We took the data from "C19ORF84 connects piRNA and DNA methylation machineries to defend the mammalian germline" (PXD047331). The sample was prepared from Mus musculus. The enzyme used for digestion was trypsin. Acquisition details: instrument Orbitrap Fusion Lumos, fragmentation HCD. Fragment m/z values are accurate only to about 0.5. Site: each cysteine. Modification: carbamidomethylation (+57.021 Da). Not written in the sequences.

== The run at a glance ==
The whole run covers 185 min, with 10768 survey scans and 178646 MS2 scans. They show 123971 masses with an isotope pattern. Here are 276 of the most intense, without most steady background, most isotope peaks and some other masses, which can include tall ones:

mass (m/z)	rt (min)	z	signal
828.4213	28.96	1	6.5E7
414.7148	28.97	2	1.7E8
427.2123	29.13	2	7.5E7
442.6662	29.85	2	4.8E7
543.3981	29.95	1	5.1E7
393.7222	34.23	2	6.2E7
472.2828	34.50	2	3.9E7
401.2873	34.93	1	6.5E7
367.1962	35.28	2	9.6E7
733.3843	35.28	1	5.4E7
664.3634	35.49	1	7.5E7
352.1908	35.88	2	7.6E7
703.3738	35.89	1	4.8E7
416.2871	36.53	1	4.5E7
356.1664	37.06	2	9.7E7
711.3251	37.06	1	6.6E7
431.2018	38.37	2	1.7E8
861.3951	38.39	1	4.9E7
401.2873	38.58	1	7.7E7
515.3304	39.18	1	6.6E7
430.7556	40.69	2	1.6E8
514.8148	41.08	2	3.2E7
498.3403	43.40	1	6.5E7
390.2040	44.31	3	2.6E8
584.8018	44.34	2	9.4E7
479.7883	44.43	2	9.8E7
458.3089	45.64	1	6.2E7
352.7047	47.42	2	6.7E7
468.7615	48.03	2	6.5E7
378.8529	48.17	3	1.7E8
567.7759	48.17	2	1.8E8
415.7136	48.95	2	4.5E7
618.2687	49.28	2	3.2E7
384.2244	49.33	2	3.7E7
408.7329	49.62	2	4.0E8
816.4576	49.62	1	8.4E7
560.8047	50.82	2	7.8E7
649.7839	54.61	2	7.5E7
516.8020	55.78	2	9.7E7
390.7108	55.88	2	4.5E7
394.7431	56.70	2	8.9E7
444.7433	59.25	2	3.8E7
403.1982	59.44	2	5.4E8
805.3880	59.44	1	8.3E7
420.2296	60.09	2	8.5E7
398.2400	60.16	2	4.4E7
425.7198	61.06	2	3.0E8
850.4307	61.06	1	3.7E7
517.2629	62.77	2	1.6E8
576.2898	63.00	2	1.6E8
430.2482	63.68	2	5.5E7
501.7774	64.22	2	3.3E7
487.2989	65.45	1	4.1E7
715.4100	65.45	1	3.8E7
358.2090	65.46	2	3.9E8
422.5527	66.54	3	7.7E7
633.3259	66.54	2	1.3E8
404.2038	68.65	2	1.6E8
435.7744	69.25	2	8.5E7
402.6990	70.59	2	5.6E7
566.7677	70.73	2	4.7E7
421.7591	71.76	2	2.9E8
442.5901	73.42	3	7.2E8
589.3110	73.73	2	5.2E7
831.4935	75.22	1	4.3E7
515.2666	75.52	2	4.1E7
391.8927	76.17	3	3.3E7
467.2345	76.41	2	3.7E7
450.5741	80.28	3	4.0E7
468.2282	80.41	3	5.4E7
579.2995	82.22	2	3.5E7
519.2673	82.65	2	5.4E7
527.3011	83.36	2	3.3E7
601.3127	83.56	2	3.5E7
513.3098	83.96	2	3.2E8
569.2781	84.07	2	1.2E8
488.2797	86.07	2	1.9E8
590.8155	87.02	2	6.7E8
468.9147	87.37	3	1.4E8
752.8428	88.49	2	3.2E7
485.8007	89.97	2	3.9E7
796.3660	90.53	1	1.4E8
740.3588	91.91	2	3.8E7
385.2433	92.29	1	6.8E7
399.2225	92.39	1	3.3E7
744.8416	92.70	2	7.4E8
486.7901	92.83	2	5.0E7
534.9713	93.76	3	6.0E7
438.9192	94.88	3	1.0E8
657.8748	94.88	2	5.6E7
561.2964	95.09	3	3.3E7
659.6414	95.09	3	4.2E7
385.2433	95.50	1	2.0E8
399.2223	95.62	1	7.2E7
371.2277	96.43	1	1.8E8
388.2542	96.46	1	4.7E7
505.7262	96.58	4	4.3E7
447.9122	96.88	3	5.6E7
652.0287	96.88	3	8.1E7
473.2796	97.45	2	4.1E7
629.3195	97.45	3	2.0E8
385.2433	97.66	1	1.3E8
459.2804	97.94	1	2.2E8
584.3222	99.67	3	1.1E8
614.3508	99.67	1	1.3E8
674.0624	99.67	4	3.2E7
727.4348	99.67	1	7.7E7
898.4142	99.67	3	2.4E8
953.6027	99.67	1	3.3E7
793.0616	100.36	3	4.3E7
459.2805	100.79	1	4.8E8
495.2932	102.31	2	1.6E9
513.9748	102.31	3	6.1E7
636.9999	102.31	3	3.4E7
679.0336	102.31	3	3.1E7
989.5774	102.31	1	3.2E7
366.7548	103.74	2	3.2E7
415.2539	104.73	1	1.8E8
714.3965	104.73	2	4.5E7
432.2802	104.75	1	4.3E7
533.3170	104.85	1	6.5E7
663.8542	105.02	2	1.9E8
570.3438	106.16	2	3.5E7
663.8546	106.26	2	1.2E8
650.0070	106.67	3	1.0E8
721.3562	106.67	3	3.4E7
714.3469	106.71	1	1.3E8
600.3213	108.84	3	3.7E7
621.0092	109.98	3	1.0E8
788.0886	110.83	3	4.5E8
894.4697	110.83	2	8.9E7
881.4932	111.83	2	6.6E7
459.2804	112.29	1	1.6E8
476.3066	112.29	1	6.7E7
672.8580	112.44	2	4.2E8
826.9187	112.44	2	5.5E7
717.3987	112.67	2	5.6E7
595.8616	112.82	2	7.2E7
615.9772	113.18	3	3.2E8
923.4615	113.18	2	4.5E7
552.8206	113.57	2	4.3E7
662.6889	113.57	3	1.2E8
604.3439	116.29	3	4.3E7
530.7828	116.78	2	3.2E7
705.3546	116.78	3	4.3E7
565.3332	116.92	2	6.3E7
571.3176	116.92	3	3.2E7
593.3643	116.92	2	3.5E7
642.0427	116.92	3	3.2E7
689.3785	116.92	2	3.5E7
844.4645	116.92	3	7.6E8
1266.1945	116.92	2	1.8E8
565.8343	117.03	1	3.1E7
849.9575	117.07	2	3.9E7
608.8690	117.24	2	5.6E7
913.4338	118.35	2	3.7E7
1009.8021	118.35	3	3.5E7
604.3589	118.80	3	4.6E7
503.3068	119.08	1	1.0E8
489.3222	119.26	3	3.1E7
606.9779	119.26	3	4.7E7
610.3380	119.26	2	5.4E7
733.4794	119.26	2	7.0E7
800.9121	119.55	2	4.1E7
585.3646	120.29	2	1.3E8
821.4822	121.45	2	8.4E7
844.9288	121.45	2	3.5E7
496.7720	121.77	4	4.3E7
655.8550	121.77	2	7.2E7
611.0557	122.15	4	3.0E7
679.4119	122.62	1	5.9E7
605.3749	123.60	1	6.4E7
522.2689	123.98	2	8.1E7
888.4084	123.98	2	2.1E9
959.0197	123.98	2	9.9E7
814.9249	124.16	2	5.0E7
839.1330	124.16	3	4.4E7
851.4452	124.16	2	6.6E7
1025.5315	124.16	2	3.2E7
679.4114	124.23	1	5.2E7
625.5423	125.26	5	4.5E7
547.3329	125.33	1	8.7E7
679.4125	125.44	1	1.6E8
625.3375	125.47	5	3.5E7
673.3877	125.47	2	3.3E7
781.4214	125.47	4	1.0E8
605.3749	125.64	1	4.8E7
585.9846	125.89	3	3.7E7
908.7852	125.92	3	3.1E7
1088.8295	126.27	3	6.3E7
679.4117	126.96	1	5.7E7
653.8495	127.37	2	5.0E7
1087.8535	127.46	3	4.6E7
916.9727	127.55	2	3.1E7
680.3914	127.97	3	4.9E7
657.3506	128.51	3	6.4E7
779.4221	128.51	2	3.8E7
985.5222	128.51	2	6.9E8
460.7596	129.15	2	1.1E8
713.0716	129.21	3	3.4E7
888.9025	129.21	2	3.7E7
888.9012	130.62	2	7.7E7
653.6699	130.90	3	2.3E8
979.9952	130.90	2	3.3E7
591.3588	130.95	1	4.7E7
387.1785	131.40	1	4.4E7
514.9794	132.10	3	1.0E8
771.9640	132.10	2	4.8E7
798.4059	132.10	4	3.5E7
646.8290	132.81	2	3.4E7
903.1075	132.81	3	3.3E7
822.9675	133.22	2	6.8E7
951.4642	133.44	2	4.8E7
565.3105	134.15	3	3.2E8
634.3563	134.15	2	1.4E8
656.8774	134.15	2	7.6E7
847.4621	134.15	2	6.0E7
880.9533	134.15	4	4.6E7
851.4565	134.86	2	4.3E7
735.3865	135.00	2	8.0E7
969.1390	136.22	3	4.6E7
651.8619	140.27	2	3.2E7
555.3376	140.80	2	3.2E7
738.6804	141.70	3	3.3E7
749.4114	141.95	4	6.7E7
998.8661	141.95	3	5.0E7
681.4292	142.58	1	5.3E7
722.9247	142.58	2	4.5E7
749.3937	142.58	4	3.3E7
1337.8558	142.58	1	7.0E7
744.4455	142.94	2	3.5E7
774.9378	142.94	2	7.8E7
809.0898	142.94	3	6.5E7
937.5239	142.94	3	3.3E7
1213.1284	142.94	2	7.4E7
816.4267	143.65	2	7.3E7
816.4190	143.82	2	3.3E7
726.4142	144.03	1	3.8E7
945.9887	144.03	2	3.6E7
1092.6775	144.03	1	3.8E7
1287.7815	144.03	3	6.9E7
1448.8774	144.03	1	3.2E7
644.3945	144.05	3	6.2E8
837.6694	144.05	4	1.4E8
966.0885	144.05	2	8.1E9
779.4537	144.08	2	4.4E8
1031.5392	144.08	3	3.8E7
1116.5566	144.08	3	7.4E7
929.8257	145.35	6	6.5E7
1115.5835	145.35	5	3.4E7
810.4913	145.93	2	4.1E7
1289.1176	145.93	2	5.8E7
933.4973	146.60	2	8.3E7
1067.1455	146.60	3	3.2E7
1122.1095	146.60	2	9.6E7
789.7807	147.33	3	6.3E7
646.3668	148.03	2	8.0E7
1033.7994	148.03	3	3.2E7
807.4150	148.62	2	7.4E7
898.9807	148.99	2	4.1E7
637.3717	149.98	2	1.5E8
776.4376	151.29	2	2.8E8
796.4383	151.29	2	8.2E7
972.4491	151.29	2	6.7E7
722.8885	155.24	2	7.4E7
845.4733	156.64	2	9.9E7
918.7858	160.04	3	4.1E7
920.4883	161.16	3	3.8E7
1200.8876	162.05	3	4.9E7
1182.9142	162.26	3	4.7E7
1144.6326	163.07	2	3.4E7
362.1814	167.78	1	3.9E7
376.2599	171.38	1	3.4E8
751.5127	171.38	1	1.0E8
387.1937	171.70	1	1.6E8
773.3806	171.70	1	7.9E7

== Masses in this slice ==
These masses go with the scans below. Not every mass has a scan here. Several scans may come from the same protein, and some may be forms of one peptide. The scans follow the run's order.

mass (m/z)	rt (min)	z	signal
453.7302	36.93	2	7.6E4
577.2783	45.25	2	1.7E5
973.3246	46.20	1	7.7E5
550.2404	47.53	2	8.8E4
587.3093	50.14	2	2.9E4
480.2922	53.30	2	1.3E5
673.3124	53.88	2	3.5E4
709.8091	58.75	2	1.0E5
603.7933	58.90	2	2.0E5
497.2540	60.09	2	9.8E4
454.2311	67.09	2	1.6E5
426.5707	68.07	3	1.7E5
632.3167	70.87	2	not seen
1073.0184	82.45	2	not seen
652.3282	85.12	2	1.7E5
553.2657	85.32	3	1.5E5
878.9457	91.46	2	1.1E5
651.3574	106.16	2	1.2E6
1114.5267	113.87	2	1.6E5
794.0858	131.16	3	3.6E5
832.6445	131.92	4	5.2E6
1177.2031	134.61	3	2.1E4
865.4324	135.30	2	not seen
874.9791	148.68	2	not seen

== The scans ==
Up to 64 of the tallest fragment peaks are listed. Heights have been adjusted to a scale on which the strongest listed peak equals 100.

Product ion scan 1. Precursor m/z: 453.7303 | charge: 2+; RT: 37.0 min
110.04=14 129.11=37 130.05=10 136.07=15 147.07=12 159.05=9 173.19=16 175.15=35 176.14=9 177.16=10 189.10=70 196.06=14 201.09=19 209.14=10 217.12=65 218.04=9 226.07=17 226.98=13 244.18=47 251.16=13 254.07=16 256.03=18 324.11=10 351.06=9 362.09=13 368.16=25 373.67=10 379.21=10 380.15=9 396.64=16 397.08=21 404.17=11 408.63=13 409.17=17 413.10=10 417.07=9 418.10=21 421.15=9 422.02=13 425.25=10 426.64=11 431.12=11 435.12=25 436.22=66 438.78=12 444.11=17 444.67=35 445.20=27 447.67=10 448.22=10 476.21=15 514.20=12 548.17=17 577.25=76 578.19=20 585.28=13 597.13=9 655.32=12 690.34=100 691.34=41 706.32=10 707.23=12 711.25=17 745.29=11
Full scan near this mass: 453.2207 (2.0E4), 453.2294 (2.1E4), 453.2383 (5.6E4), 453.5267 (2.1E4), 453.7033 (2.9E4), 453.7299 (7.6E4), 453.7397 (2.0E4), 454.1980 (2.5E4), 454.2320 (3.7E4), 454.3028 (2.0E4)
Putative peptide: SEITNTNK (prob. 0.98)
Fragment ions:
ion	m/z
y1-H2O	129.11
y1	147.07
a2	189.10
b2	217.12
y3	362.09
b4-H2O	413.10
b4	431.12
parent-H2O^2	444.67
y4	476.21
y5	577.25
y5 M+1	578.19
y6	690.34
y6 M+1	691.34

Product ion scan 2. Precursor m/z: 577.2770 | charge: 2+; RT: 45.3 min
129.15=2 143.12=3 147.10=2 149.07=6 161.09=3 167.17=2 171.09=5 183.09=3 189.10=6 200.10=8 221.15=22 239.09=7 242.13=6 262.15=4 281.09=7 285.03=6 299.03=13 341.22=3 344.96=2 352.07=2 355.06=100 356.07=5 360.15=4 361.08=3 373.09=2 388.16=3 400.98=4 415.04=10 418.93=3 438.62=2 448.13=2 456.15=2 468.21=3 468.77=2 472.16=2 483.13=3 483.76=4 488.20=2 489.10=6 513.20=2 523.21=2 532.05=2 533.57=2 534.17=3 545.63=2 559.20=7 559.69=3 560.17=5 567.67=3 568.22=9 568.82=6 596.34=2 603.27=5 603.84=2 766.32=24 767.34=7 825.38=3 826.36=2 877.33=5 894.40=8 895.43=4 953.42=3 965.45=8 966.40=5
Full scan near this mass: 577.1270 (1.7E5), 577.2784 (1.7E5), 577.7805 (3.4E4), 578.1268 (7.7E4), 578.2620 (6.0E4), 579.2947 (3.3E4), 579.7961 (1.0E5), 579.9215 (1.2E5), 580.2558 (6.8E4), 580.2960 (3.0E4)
Putative peptide: STAQYDQAAAK (prob. 0.99)
Fragment ions:
ion	m/z
y1	147.10
a2	161.09
b2-H2O	171.09
b2	189.10
y2-H2O	200.10
b3-H2O	242.13
b4	388.16
y5	488.20
b5-NH3	534.17
parent-H2O^2	568.22
y6	603.27
y7	766.32
y7 M+1	767.34
y8	894.40
y8 M+1	895.43
y9	965.45
y9 M+1	966.40

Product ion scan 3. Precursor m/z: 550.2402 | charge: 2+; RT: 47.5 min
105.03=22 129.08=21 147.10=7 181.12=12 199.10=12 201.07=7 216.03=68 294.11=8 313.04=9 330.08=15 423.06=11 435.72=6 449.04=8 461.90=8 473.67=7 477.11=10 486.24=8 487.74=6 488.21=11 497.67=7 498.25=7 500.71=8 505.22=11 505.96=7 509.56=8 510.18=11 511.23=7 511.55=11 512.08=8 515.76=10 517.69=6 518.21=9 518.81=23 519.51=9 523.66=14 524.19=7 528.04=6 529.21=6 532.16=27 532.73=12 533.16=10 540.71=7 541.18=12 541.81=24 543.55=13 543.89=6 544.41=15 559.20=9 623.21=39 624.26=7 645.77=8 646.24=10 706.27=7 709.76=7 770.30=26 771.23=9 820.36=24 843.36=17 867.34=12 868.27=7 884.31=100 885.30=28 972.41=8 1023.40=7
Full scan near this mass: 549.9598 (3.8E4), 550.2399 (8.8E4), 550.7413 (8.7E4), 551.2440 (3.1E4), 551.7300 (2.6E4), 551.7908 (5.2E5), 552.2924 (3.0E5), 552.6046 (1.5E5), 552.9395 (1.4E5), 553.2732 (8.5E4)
Putative peptide: SQNFAEEM(+15.99)K (prob. 0.99)
Fragment ions:
ion	m/z
y1-H2O	129.08
y1	147.10
b2-NH3	199.10
b2	216.03
y2	294.11
b3-NH3	313.04
b3	330.08
y3	423.06
b4	477.11
y8-H2O^2	497.67
parent-H2O^2	541.18
y5	623.21
y5 M+1	624.26
y6	770.30
y6 M+1	771.23
y7-NH3	867.34
y7-NH3 M+1	868.27
y7	884.31
y7 M+1	885.30

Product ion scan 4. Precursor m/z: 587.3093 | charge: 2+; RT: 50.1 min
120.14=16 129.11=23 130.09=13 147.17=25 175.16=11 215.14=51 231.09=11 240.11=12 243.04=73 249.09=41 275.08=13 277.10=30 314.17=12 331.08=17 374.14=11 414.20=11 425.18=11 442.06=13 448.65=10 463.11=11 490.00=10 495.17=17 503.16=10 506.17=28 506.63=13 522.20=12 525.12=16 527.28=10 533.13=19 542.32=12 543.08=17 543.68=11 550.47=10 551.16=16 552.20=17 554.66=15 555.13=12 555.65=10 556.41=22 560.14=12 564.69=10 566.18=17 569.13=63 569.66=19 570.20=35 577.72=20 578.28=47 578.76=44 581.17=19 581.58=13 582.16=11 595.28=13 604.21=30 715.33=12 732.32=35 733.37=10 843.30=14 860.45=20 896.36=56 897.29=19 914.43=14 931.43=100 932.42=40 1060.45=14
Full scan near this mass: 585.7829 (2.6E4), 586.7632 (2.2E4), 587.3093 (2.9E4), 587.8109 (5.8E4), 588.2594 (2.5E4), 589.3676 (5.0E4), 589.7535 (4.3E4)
Putative peptide: LEAQQTEVQK (prob. 0.99)
Fragment ions:
ion	m/z
y1	147.17
a2	215.14
b2	243.04
y2	275.08
b3	314.17
y3	374.14
a4	414.20
b4-NH3	425.18
b4	442.06
y4	503.16
b5-H2O	552.20
parent-H2O^2	578.28
y5	604.21
y6-NH3	715.33
y6	732.32
y6 M+1	733.37
y7	860.45
y8-NH3	914.43
y8	931.43
y8 M+1	932.42
y9	1060.45

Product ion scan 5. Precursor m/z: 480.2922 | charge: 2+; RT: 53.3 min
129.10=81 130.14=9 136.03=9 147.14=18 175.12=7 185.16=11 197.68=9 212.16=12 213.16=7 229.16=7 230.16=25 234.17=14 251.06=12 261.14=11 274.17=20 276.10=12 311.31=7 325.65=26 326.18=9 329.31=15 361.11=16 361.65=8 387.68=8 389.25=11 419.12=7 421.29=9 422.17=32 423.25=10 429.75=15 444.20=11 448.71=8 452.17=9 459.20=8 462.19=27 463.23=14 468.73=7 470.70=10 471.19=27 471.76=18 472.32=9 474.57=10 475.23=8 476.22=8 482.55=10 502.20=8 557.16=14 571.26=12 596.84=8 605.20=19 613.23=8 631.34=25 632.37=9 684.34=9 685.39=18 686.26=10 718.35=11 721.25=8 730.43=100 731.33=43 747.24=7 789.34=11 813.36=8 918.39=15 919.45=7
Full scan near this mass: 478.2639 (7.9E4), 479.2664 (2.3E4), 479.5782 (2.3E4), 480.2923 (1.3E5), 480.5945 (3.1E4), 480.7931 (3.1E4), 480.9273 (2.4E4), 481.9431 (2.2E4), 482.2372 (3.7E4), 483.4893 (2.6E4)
Putative peptide: TKVELIEK (prob. 0.99)
Fragment ions:
ion	m/z
y1-H2O	129.10
y1	147.14
b2-H2O	212.16
b2	230.16
y2	276.10
b3-H2O	311.31
b3	329.31
y3	389.25
y7^2	429.75
parent-H2O^2	471.19
y4	502.20
b5	571.26
y5-H2O	613.23
y5	631.34
y5 M+1	632.37
b6	684.34
y6	730.43
y6 M+1	731.33
b7	813.36

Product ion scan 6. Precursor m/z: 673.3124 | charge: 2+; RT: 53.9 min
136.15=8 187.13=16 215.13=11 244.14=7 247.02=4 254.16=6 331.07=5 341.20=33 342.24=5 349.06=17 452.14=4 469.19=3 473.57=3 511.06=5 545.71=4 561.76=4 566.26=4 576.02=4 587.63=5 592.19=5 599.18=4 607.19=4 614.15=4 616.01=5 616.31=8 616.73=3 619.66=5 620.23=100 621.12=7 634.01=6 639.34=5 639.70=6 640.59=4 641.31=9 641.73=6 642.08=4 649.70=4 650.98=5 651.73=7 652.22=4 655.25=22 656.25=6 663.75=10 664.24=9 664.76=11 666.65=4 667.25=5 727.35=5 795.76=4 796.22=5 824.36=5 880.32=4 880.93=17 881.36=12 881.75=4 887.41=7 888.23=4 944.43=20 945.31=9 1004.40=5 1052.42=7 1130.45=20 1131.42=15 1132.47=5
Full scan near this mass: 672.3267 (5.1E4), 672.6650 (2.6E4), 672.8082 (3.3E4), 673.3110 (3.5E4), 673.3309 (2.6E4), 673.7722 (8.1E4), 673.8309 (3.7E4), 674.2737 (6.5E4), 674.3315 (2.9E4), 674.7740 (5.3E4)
Putative peptide: LTGEGCEEQPPK with an M+1 precursor (prob. 0.99)
Fragment ions:
ion	m/z
a2	187.13
b2	215.13
b3-H2O	254.16
y3	341.20
y4-NH3	452.14
y4	469.19
y11^2	616.31
parent-H2O^2	663.75
parent-NH3^2	664.76
y6	727.35
y7	887.41
y7 M+1	888.23
y8	944.43
y8 M+1	945.31
b9	1004.40
y10	1130.45
y10 M+1	1131.42

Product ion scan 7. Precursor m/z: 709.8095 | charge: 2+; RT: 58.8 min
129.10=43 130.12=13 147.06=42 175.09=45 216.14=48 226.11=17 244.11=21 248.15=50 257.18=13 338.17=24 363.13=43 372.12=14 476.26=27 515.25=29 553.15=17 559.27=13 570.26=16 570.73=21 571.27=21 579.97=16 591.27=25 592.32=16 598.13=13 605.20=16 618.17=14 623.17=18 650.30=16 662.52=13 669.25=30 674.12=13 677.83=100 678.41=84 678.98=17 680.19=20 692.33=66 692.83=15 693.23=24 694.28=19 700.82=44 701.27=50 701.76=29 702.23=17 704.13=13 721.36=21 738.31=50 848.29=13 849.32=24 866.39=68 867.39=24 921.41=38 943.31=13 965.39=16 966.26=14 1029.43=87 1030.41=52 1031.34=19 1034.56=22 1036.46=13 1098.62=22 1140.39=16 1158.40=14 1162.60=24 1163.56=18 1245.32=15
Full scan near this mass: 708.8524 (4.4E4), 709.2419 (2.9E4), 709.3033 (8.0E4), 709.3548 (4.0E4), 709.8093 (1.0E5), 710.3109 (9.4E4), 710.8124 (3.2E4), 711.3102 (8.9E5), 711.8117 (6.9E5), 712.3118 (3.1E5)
Putative peptide: SSSQYQM(+15.99)DIDTK (prob. 0.99)
Fragment ions:
ion	m/z
y1-H2O	129.10
y1 or a2	147.06
b2	175.09
b3-H2O	244.11
y2	248.15
y3	363.13
b4-H2O	372.12
y4	476.26
y8^2	515.25
b5	553.15
y5	591.27
parent-H2O^2	701.27
y6	738.31
y7-NH3	849.32
y7	866.39
y7 M+1	867.39
b8	943.31
y8	1029.43
y8 M+1	1030.41

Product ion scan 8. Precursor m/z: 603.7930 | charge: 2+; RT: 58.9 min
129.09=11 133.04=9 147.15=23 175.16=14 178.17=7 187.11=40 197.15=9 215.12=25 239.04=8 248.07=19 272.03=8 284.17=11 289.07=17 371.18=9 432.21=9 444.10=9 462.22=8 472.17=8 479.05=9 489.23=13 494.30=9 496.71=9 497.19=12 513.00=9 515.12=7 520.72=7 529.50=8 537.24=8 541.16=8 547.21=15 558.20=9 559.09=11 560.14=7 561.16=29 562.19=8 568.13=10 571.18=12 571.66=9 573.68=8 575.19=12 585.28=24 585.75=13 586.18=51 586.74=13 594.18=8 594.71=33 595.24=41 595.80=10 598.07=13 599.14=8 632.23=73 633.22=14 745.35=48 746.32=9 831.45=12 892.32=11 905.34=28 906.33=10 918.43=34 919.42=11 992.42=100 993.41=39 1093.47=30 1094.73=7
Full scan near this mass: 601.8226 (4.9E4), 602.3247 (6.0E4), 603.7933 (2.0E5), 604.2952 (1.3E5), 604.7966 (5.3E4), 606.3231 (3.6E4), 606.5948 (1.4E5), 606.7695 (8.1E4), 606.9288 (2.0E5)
Putative peptide: ITSCIAEQER (prob. 0.99)
Fragment ions:
ion	m/z
y1	175.16
a2	187.11
b2-H2O	197.15
b2	215.12
b3-H2O	284.17
y3	432.21
b4-H2O	444.10
b4	462.22
y8^2	496.71
y9^2 or a5	547.21
y4	561.16
y4 M+1	562.19
b5	575.19
parent-H2O^2	595.24
y5	632.23
y5 M+1	633.22
y6	745.35
y6 M+1	746.32
y7	905.34
y7 M+1	906.33
y8	992.42
y8 M+1	993.41
y9	1093.47

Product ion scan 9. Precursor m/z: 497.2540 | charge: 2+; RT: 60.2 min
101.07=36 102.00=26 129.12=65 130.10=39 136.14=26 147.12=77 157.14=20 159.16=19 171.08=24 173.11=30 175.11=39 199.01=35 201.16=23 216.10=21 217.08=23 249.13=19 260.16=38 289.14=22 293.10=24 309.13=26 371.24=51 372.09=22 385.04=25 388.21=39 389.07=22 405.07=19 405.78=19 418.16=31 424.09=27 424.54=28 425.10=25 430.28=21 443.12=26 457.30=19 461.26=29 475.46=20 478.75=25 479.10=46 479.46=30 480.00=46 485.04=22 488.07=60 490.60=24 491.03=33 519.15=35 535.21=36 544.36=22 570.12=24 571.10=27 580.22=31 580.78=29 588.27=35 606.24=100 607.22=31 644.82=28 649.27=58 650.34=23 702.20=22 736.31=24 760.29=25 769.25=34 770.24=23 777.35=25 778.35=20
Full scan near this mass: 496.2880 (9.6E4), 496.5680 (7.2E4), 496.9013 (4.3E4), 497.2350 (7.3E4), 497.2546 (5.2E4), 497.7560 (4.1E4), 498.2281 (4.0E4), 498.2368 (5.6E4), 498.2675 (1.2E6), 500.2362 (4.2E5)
Putative peptide: ESQNFQIK (prob. 0.99)
Fragment ions:
ion	m/z
y1-H2O	129.12
y1	147.12
b2-H2O	199.01
b2	217.08
y2	260.16
y3	388.21
parent-H2O^2	488.07
y4	535.21
b5	606.24
b5 M+1	607.22
y5	649.27
y5 M+1	650.34
y6	777.35

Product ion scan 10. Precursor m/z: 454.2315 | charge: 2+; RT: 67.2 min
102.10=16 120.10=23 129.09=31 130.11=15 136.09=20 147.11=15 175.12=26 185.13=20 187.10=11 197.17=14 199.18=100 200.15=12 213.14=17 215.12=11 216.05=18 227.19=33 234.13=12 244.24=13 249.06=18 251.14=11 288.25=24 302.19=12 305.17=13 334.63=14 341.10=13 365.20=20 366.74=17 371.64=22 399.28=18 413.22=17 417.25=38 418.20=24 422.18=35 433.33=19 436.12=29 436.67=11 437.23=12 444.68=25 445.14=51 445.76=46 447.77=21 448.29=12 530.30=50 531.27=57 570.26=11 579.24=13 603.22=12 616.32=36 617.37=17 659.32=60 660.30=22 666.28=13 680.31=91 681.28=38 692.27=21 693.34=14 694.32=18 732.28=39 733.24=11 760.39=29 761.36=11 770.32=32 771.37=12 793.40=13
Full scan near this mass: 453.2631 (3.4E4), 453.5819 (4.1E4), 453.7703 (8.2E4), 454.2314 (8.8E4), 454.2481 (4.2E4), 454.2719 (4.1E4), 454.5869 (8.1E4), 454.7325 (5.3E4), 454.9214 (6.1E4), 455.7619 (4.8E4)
Putative peptide: M(+15.99)TELELR (prob. 0.99)
Fragment ions:
ion	m/z
a1	120.10
y1	175.12
b2	249.06
y2	288.25
y3	417.25
parent-H2O^2	445.14
y4	530.30
y5	659.32
y5 M+1	660.30
y6	760.39
y6 M+1	761.36

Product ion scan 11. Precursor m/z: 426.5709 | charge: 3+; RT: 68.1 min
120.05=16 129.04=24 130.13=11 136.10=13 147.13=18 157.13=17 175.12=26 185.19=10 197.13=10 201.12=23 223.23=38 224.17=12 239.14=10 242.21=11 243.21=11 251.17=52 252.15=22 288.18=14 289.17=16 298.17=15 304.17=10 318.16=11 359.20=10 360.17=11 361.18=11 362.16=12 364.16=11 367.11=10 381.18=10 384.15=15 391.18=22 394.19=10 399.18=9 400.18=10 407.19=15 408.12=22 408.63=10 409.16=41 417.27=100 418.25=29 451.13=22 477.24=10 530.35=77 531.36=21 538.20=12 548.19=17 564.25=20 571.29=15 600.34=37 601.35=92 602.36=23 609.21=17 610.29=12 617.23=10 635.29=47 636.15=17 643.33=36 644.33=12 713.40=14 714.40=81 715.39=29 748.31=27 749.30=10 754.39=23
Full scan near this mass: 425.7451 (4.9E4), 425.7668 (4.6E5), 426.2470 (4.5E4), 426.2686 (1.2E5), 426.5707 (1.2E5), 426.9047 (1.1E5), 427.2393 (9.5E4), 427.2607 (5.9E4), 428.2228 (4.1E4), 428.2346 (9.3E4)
Putative peptide: SPEHIAILQNR (prob. 0.99)
Fragment ions:
ion	m/z
y1-H2O or a2	157.13
y1	175.12
y2	289.17
b6^2	318.16
y3-H2O	399.18
y3-NH3	400.18
y3	417.27
y3 M+1	418.25
b4	451.13
y4	530.35
y4 M+1	531.36
b5	564.25
b6-H2O	617.23
b6	635.29
b6 M+1	636.15
y5	643.33
y5 M+1	644.33
y6	714.40
y6 M+1	715.39
b7	748.31
b7 M+1	749.30

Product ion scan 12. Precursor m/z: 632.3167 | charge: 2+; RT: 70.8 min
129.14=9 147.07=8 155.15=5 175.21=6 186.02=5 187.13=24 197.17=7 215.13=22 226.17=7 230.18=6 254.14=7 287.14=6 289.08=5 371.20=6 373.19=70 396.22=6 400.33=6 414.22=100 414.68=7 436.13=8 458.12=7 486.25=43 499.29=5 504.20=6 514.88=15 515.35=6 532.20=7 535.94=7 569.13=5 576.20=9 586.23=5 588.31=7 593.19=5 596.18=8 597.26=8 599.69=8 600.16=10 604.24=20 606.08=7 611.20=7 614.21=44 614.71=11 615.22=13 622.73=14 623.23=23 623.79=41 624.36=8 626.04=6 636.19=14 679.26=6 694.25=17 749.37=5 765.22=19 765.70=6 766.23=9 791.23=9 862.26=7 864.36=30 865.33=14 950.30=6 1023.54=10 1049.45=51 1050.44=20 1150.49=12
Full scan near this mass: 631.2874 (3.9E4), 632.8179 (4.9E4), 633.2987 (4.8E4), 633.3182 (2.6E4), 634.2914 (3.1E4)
Putative peptide: LTGQVESLECK (prob. 0.99)
Fragment ions:
ion	m/z
y1-H2O	129.14
y1	147.07
a2	187.13
b2-H2O	197.17
b2	215.13
b3-H2O	254.14
y2-H2O	289.08
y3	436.13
b5	499.29
y4-NH3	532.20
y10^2	576.20
b6-NH3	611.20
parent-H2O^2	623.23
y5	636.19
y6	765.22
y7	864.36
y7 M+1	865.33
y9	1049.45
y9 M+1	1050.44
y10	1150.49

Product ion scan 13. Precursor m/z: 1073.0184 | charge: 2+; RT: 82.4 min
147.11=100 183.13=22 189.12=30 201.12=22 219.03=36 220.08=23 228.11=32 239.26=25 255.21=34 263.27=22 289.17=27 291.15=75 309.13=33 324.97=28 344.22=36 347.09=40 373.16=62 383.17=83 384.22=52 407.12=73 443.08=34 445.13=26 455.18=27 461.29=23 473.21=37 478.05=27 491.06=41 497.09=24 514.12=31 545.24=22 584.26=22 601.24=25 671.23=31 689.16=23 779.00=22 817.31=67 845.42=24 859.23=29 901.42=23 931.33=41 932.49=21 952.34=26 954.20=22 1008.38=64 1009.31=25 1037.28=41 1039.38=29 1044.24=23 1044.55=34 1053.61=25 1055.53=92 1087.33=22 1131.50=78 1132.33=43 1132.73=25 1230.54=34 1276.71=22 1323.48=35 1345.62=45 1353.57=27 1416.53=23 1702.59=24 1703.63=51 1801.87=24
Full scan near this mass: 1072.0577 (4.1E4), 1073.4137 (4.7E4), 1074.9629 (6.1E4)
Putative peptide: SQQVAQSADVSLNPCSTPQK (prob. 0.98)
Fragment ions:
ion	m/z
y1	147.11
b3	344.22
b4	443.08
y4-H2O	455.18
y4	473.21
b5-NH3	497.09
b5	514.12
y7	817.31
y17^2	901.42
y8	931.33
y8 M+1	932.49
y9	1044.55
y10	1131.50
y10 M+1	1132.33
y11	1230.54
y12	1345.62
y13	1416.53
y17	1801.87

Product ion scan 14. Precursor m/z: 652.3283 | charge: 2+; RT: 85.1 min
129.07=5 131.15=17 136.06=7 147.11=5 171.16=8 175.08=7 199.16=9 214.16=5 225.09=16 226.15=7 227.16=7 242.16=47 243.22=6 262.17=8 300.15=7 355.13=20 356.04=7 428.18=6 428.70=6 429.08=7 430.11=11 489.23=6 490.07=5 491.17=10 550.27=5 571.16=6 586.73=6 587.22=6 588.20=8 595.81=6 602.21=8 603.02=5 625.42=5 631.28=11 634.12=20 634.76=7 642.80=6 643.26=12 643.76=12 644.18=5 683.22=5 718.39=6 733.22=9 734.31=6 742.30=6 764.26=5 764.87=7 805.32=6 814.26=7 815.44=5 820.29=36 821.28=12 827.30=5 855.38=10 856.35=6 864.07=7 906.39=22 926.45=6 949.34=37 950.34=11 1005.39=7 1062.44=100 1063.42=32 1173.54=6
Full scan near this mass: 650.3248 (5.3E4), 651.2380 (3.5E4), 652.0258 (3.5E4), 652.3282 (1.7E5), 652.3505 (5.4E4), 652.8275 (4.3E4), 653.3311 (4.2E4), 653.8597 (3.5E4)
Putative peptide: LQLESELNDSR (prob. 0.99)
Fragment ions:
ion	m/z
y1	175.08
a2	214.16
b2-NH3	225.09
b2	242.16
y2	262.17
b3	355.13
b3 M+1	356.04
y4	491.17
b5	571.16
y5-NH3	587.22
y10^2	595.81
parent-H2O^2	643.26
b6-NH3	683.22
y6	733.22
y7	820.29
y7 M+1	821.28
y8	949.34
y8 M+1	950.34
y9	1062.44
y9 M+1	1063.42
y10-NH3	1173.54

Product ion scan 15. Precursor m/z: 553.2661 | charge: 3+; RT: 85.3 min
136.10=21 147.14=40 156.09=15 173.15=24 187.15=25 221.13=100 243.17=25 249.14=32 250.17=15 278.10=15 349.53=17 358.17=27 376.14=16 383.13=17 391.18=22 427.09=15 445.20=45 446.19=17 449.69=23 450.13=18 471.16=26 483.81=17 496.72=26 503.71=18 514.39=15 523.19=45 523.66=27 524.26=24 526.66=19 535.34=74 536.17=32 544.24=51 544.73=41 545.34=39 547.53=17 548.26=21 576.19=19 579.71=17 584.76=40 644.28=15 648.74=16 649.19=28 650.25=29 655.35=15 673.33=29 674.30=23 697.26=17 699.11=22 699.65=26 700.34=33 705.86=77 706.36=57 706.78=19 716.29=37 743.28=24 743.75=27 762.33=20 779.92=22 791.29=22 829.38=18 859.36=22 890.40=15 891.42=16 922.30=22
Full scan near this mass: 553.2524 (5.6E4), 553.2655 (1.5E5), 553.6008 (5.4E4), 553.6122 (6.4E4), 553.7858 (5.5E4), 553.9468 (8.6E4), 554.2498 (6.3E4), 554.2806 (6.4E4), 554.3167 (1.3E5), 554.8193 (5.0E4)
Putative peptide: DGSAAHFLGEEVSPNK (prob. 0.99)
Fragment ions:
ion	m/z
y1	147.14
b2	173.15
y2-H2O	243.17
y3	358.17
b8-H2O^2	391.18
y4	445.20
y4 M+1	446.19
y5	544.24
parent-H2O^3	547.53
y6-H2O or y12-H2O^2	655.35
y6	673.33
y13^2	700.34
y14^2	743.28
y8	859.36

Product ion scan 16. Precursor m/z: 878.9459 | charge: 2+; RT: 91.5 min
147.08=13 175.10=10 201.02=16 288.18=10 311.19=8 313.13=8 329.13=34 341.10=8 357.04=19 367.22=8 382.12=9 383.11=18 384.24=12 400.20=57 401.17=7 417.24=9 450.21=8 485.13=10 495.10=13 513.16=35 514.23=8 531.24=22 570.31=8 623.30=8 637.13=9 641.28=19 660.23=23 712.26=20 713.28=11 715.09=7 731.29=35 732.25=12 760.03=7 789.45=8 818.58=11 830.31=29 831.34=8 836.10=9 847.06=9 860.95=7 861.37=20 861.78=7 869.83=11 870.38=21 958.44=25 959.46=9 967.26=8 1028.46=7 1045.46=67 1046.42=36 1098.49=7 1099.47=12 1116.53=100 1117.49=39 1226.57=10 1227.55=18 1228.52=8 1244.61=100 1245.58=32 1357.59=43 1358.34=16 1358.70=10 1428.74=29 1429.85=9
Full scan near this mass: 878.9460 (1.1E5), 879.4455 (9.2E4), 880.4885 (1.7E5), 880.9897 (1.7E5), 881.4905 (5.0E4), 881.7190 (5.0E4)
Putative peptide: AEQALQASQVAENELR (prob. 0.99)
Fragment ions:
ion	m/z
y1	175.10
b2	201.02
y2	288.18
b3-H2O	311.19
b3	329.13
b4-H2O	382.12
b4-NH3	383.11
b4	400.20
b4 M+1	401.17
y3	417.24
a5	485.13
b5-H2O	495.10
b5	513.16
y4	531.24
b6-H2O	623.30
b6	641.28
y5	660.23
b7	712.26
y13^2	715.09
y6	731.29
y6 M+1	732.25
y7	830.31
y7 M+1	831.34
parent-H2O^2	869.83
y8	958.44
y8 M+1	959.46
y9-NH3	1028.46
y9	1045.46
y9 M+1	1046.42
y10-H2O	1098.49
y10-NH3	1099.47
y10	1116.53
y10 M+1	1117.49
b12	1226.57
y11-NH3	1227.55
y11-NH3 M+1	1228.52
y11	1244.61
y11 M+1	1245.58
y12	1357.59
y13	1428.74
y13 M+1	1429.85

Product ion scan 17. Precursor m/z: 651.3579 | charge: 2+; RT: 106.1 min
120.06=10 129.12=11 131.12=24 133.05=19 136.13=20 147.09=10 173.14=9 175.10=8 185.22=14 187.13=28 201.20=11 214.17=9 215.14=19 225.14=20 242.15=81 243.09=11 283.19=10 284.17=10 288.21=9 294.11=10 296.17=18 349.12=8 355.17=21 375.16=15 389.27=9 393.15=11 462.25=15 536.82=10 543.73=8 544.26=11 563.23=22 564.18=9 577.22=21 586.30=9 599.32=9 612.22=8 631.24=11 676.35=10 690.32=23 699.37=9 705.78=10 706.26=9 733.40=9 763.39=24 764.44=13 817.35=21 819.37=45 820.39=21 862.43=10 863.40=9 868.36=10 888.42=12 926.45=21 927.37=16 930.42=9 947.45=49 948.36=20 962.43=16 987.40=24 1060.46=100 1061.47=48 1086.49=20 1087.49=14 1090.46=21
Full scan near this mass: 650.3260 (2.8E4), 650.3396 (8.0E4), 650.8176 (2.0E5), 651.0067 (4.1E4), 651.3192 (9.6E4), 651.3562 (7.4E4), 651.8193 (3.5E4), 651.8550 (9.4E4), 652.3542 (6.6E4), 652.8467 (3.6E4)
Putative peptide: LQLQELDLSSR (prob. 0.99)
Fragment ions:
ion	m/z
y1	175.10
a2	214.17
b2-NH3	225.14
b2	242.15
y3	349.12
b3	355.17
y4	462.25
y5	577.22
b5	612.22
y6	690.32
y7	819.37
y7 M+1	820.39
y8-NH3	930.42
y8	947.45
y8 M+1	948.36
y9	1060.46
y9 M+1	1061.47

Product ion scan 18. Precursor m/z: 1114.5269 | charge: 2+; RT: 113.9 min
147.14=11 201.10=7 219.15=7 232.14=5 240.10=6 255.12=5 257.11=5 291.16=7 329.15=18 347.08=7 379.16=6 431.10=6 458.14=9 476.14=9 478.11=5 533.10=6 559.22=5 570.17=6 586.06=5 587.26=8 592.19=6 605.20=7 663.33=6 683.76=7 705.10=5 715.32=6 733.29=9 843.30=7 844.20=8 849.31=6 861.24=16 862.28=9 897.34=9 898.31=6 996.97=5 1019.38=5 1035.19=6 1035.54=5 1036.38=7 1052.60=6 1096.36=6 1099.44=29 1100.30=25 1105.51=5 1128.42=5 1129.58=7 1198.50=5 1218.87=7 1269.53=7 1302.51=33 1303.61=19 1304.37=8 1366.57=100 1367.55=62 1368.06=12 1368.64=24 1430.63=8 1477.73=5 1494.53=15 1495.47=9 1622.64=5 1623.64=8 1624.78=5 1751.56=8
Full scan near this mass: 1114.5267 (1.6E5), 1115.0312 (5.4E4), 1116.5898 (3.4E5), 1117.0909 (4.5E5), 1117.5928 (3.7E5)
Putative peptide: GSLAFEQQPAVSDSFANVM(+15.99)GR with an M+1 precursor (prob. 0.99)
Fragment ions:
ion	m/z
y2	232.14
b3-H2O	240.10
b4	329.15
y3	379.16
b5-H2O	458.14
b5	476.14
y4	478.11
b6-H2O	587.26
y5	592.19
b6	605.20
y6	663.33
y13^2	683.76
b7-H2O	715.32
b7	733.29
b8-H2O	843.30
b8-NH3	844.20
b8	861.24
b8 M+1	862.28
y8	897.34
y8 M+1	898.31
y10	1099.44
y10 M+1	1100.30
b11	1128.42
y12	1269.53
a13	1302.51
y13	1366.57
y13 M+1	1367.55
y14-NH3	1477.73
y14	1494.53
y14 M+1	1495.47
y15	1622.64

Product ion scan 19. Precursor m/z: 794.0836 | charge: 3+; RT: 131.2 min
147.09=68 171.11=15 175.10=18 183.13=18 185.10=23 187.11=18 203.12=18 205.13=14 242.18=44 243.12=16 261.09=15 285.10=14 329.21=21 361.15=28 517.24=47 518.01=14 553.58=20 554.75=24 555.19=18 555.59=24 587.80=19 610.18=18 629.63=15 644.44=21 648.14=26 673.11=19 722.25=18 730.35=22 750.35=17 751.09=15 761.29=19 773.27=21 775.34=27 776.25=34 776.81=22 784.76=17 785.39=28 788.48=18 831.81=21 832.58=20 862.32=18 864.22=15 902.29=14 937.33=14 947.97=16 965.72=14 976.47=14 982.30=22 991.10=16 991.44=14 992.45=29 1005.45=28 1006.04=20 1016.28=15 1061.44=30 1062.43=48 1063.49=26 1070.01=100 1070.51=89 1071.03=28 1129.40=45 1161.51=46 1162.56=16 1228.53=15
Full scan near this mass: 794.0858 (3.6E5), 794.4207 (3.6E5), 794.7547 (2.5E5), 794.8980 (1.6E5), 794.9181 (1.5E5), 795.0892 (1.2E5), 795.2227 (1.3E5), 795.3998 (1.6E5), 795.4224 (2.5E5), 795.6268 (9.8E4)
Putative peptide: LQEDAAVHQNIVAETLATLESK (prob. 0.99)
Fragment ions:
ion	m/z
y1	147.09
b2	242.18
b6-H2O or b11^2	610.18
y6	648.14
y7	761.29
y8	862.32
b8	864.22
b17^2	902.29
y18^2	947.97
y9	991.44
b9	992.45
y19^2	1005.45
y10	1062.43
y10 M+1	1063.49
y20^2	1070.01
y11	1161.51
y11 M+1	1162.56

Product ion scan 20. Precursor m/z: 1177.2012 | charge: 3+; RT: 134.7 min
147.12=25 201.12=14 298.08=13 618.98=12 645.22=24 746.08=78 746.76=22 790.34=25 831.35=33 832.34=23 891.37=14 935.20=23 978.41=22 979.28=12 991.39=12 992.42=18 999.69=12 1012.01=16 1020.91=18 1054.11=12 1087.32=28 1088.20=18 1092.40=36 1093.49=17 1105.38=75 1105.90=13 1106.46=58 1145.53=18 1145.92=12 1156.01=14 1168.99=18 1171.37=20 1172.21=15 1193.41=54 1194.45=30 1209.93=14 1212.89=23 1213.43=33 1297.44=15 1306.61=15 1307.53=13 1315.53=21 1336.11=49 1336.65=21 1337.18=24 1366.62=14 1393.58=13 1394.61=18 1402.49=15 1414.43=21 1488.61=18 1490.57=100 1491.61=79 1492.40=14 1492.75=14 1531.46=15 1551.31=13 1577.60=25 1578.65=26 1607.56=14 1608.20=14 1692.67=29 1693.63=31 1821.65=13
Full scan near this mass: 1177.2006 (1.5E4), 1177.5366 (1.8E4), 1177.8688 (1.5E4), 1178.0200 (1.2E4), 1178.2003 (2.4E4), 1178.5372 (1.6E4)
Putative peptide: EGEPAAEGGHGLPLSFCGADSPSLTNFGETSFYK (prob. 0.99)
Fragment ions:
ion	m/z
y1	147.12
b3-H2O	298.08
y5	645.22
y13^2	746.08
y7	831.35
b10	935.20
y8	978.41
y8 M+1	979.28
y18^2	991.39
b11 or y28^3	992.42
b21^2	1020.91
b12-H2O	1087.32
b12-H2O M+1	1088.20
y9	1092.40
y9 M+1	1093.49
b12	1105.38
b24^2	1168.99
parent-H2O^3	1171.37
y10	1193.41
y10 M+1	1194.45
y22^2	1213.43
y11	1306.61
y11 M+1	1307.53
b14	1315.53
y25^2	1366.62
y12	1393.58
b15	1402.49
y28^2	1488.61
y13	1490.57
y13 M+1	1491.61
y14	1577.60
y14 M+1	1578.65
y31^2	1608.20
y15	1692.67
y15 M+1	1693.63

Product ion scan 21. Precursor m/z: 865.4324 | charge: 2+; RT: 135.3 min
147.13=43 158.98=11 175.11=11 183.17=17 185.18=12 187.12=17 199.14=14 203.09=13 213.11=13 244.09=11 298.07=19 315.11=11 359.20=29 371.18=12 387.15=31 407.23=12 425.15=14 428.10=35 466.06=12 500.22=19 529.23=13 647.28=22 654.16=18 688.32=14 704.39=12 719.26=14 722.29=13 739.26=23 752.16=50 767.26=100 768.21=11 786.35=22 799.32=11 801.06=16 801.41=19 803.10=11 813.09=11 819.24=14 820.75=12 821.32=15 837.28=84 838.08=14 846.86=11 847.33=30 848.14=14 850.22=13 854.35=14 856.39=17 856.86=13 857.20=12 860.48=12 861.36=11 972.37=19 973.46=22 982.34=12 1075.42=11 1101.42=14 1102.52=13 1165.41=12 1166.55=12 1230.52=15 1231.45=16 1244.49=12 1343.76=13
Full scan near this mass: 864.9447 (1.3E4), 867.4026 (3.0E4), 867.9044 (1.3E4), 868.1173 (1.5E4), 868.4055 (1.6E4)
Putative peptide: (+42.01)-SWALEEWKEGLPSR (prob. 0.99)
Fragment ions:
ion	m/z
imm. W	158.98
y1	175.11
y2-H2O	244.09
b2-H2O	298.07
y3 or a3	359.20
b3	387.15
b4	500.22
y5	529.23
y7	786.35
y13^2	801.06
parent-H2O^2	856.39
y8	972.37
y9	1101.42
y10	1230.52
y11	1343.76

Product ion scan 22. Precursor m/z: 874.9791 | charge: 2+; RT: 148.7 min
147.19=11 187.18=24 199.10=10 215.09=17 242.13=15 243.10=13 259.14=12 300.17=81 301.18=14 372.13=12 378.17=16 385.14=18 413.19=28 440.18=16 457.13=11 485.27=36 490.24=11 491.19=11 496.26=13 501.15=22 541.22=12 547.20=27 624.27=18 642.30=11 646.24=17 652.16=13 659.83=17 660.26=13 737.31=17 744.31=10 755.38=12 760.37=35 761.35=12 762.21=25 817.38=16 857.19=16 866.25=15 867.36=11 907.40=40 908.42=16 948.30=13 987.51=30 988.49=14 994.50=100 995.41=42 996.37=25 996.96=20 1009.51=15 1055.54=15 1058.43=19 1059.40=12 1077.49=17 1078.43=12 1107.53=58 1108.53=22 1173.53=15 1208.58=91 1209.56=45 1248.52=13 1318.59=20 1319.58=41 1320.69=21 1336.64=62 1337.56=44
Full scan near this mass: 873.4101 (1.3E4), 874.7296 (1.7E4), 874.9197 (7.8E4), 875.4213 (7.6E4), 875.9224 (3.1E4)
Putative peptide: ADLIQTLSFNVGELTK (prob. 0.99)
Fragment ions:
ion	m/z
y1	147.19
b3	300.17
a4	385.14
b4	413.19
y4	490.24
b5	541.22
y5	547.20
b6-H2O	624.27
b6	642.30
y6	646.24
b7-H2O	737.31
b7	755.38
y7	760.37
y7 M+1	761.35
y8	907.40
y8 M+1	908.42
y9	994.50
y9 M+1	995.41
y10	1107.53
y10 M+1	1108.53
y11	1208.58
y11 M+1	1209.56
y12-NH3	1319.58
y12-NH3 M+1	1320.69
y12	1336.64
y12 M+1	1337.56

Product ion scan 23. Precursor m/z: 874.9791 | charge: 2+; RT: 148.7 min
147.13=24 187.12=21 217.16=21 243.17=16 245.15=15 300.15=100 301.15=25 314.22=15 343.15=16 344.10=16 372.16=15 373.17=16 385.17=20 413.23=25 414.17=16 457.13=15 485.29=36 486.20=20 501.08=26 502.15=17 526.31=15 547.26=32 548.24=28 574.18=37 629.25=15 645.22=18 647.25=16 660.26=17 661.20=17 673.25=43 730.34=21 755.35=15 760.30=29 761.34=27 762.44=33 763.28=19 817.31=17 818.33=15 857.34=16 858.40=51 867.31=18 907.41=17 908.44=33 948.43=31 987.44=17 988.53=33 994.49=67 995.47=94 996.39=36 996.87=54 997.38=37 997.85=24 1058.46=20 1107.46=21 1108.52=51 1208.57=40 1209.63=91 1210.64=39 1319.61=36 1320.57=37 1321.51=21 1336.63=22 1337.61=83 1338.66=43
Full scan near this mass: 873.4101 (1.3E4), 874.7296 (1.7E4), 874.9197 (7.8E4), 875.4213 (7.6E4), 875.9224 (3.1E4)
The same precursor as scan 22 and at about the same time. Shared peaks include scan 22's y1, y5, y7, y8, y9, y10, y11 and y12.
Putative peptide: ADLIQTLSFNVGELTK (prob. 0.99)
Fragment ions:
ion	m/z
y1	147.13
b2	187.12
b3	300.15
y3-H2O	343.15
a4	385.17
b4	413.23
y5	547.26
y6-NH3	629.25
b7	755.35
y7	760.30
y8	907.41
y9	994.49
y10	1107.46
y11	1208.57
y12	1336.63

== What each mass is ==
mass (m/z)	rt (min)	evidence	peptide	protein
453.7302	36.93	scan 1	SEITNTNK	Cenpf
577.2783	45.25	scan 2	STAQYDQAAAK	Cenpf
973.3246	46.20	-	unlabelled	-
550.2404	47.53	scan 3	SQNFAEEM(+15.99)K	Cenpf
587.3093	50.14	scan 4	LEAQQTEVQK	Cenpf
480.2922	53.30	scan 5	TKVELIEK	Cenpf
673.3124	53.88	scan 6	LTGEGCEEQPPK with an M+1 precursor	Cenpf
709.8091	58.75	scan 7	SSSQYQM(+15.99)DIDTK	Cenpf
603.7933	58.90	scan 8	ITSCIAEQER	Cenpf
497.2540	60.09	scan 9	ESQNFQIK	Cenpf
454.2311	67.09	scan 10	M(+15.99)TELELR	Cenpf
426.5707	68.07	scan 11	SPEHIAILQNR	Cenpf
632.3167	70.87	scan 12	LTGQVESLECK	Cenpf
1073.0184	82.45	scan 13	SQQVAQSADVSLNPCSTPQK	Cenpf
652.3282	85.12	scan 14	LQLESELNDSR	Cenpf
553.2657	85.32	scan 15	DGSAAHFLGEEVSPNK	Cenpf
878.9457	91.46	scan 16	AEQALQASQVAENELR	Cenpf
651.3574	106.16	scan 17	LQLQELDLSSR	Cenpf
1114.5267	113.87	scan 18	GSLAFEQQPAVSDSFANVM(+15.99)GR with an M+1 precursor	Cenpf
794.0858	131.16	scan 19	LQEDAAVHQNIVAETLATLESK	Cenpf
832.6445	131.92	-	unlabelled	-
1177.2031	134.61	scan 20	EGEPAAEGGHGLPLSFCGADSPSLTNFGETSFYK	Cenpf
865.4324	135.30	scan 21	(+42.01)-SWALEEWKEGLPSR	Cenpf
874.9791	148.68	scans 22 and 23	ADLIQTLSFNVGELTK	Cenpf

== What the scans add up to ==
- Scans 1, 2, 3, 4, 5, 6, 7, 8, 9, 10, 11, 12, 13, 14, 15, 16, 17, 18, 19, 20, 21, 22 and 23: 22 peptides of Centromere protein F (Cenpf, E9Q3P4). These scans cover residues 2-15, 128-147, 235-250, 287-293, 318-325, 339-349, 456-471, 512-520, 720-730, 789-809, 827-837, 894-915, 926-935, 1006-1015, 1118-1125, 1193-1204, 1319-1329, 1466-1499, 1644-1654, 1719-1730, 2013-2028 and 2071-2078 of its 2997 residues.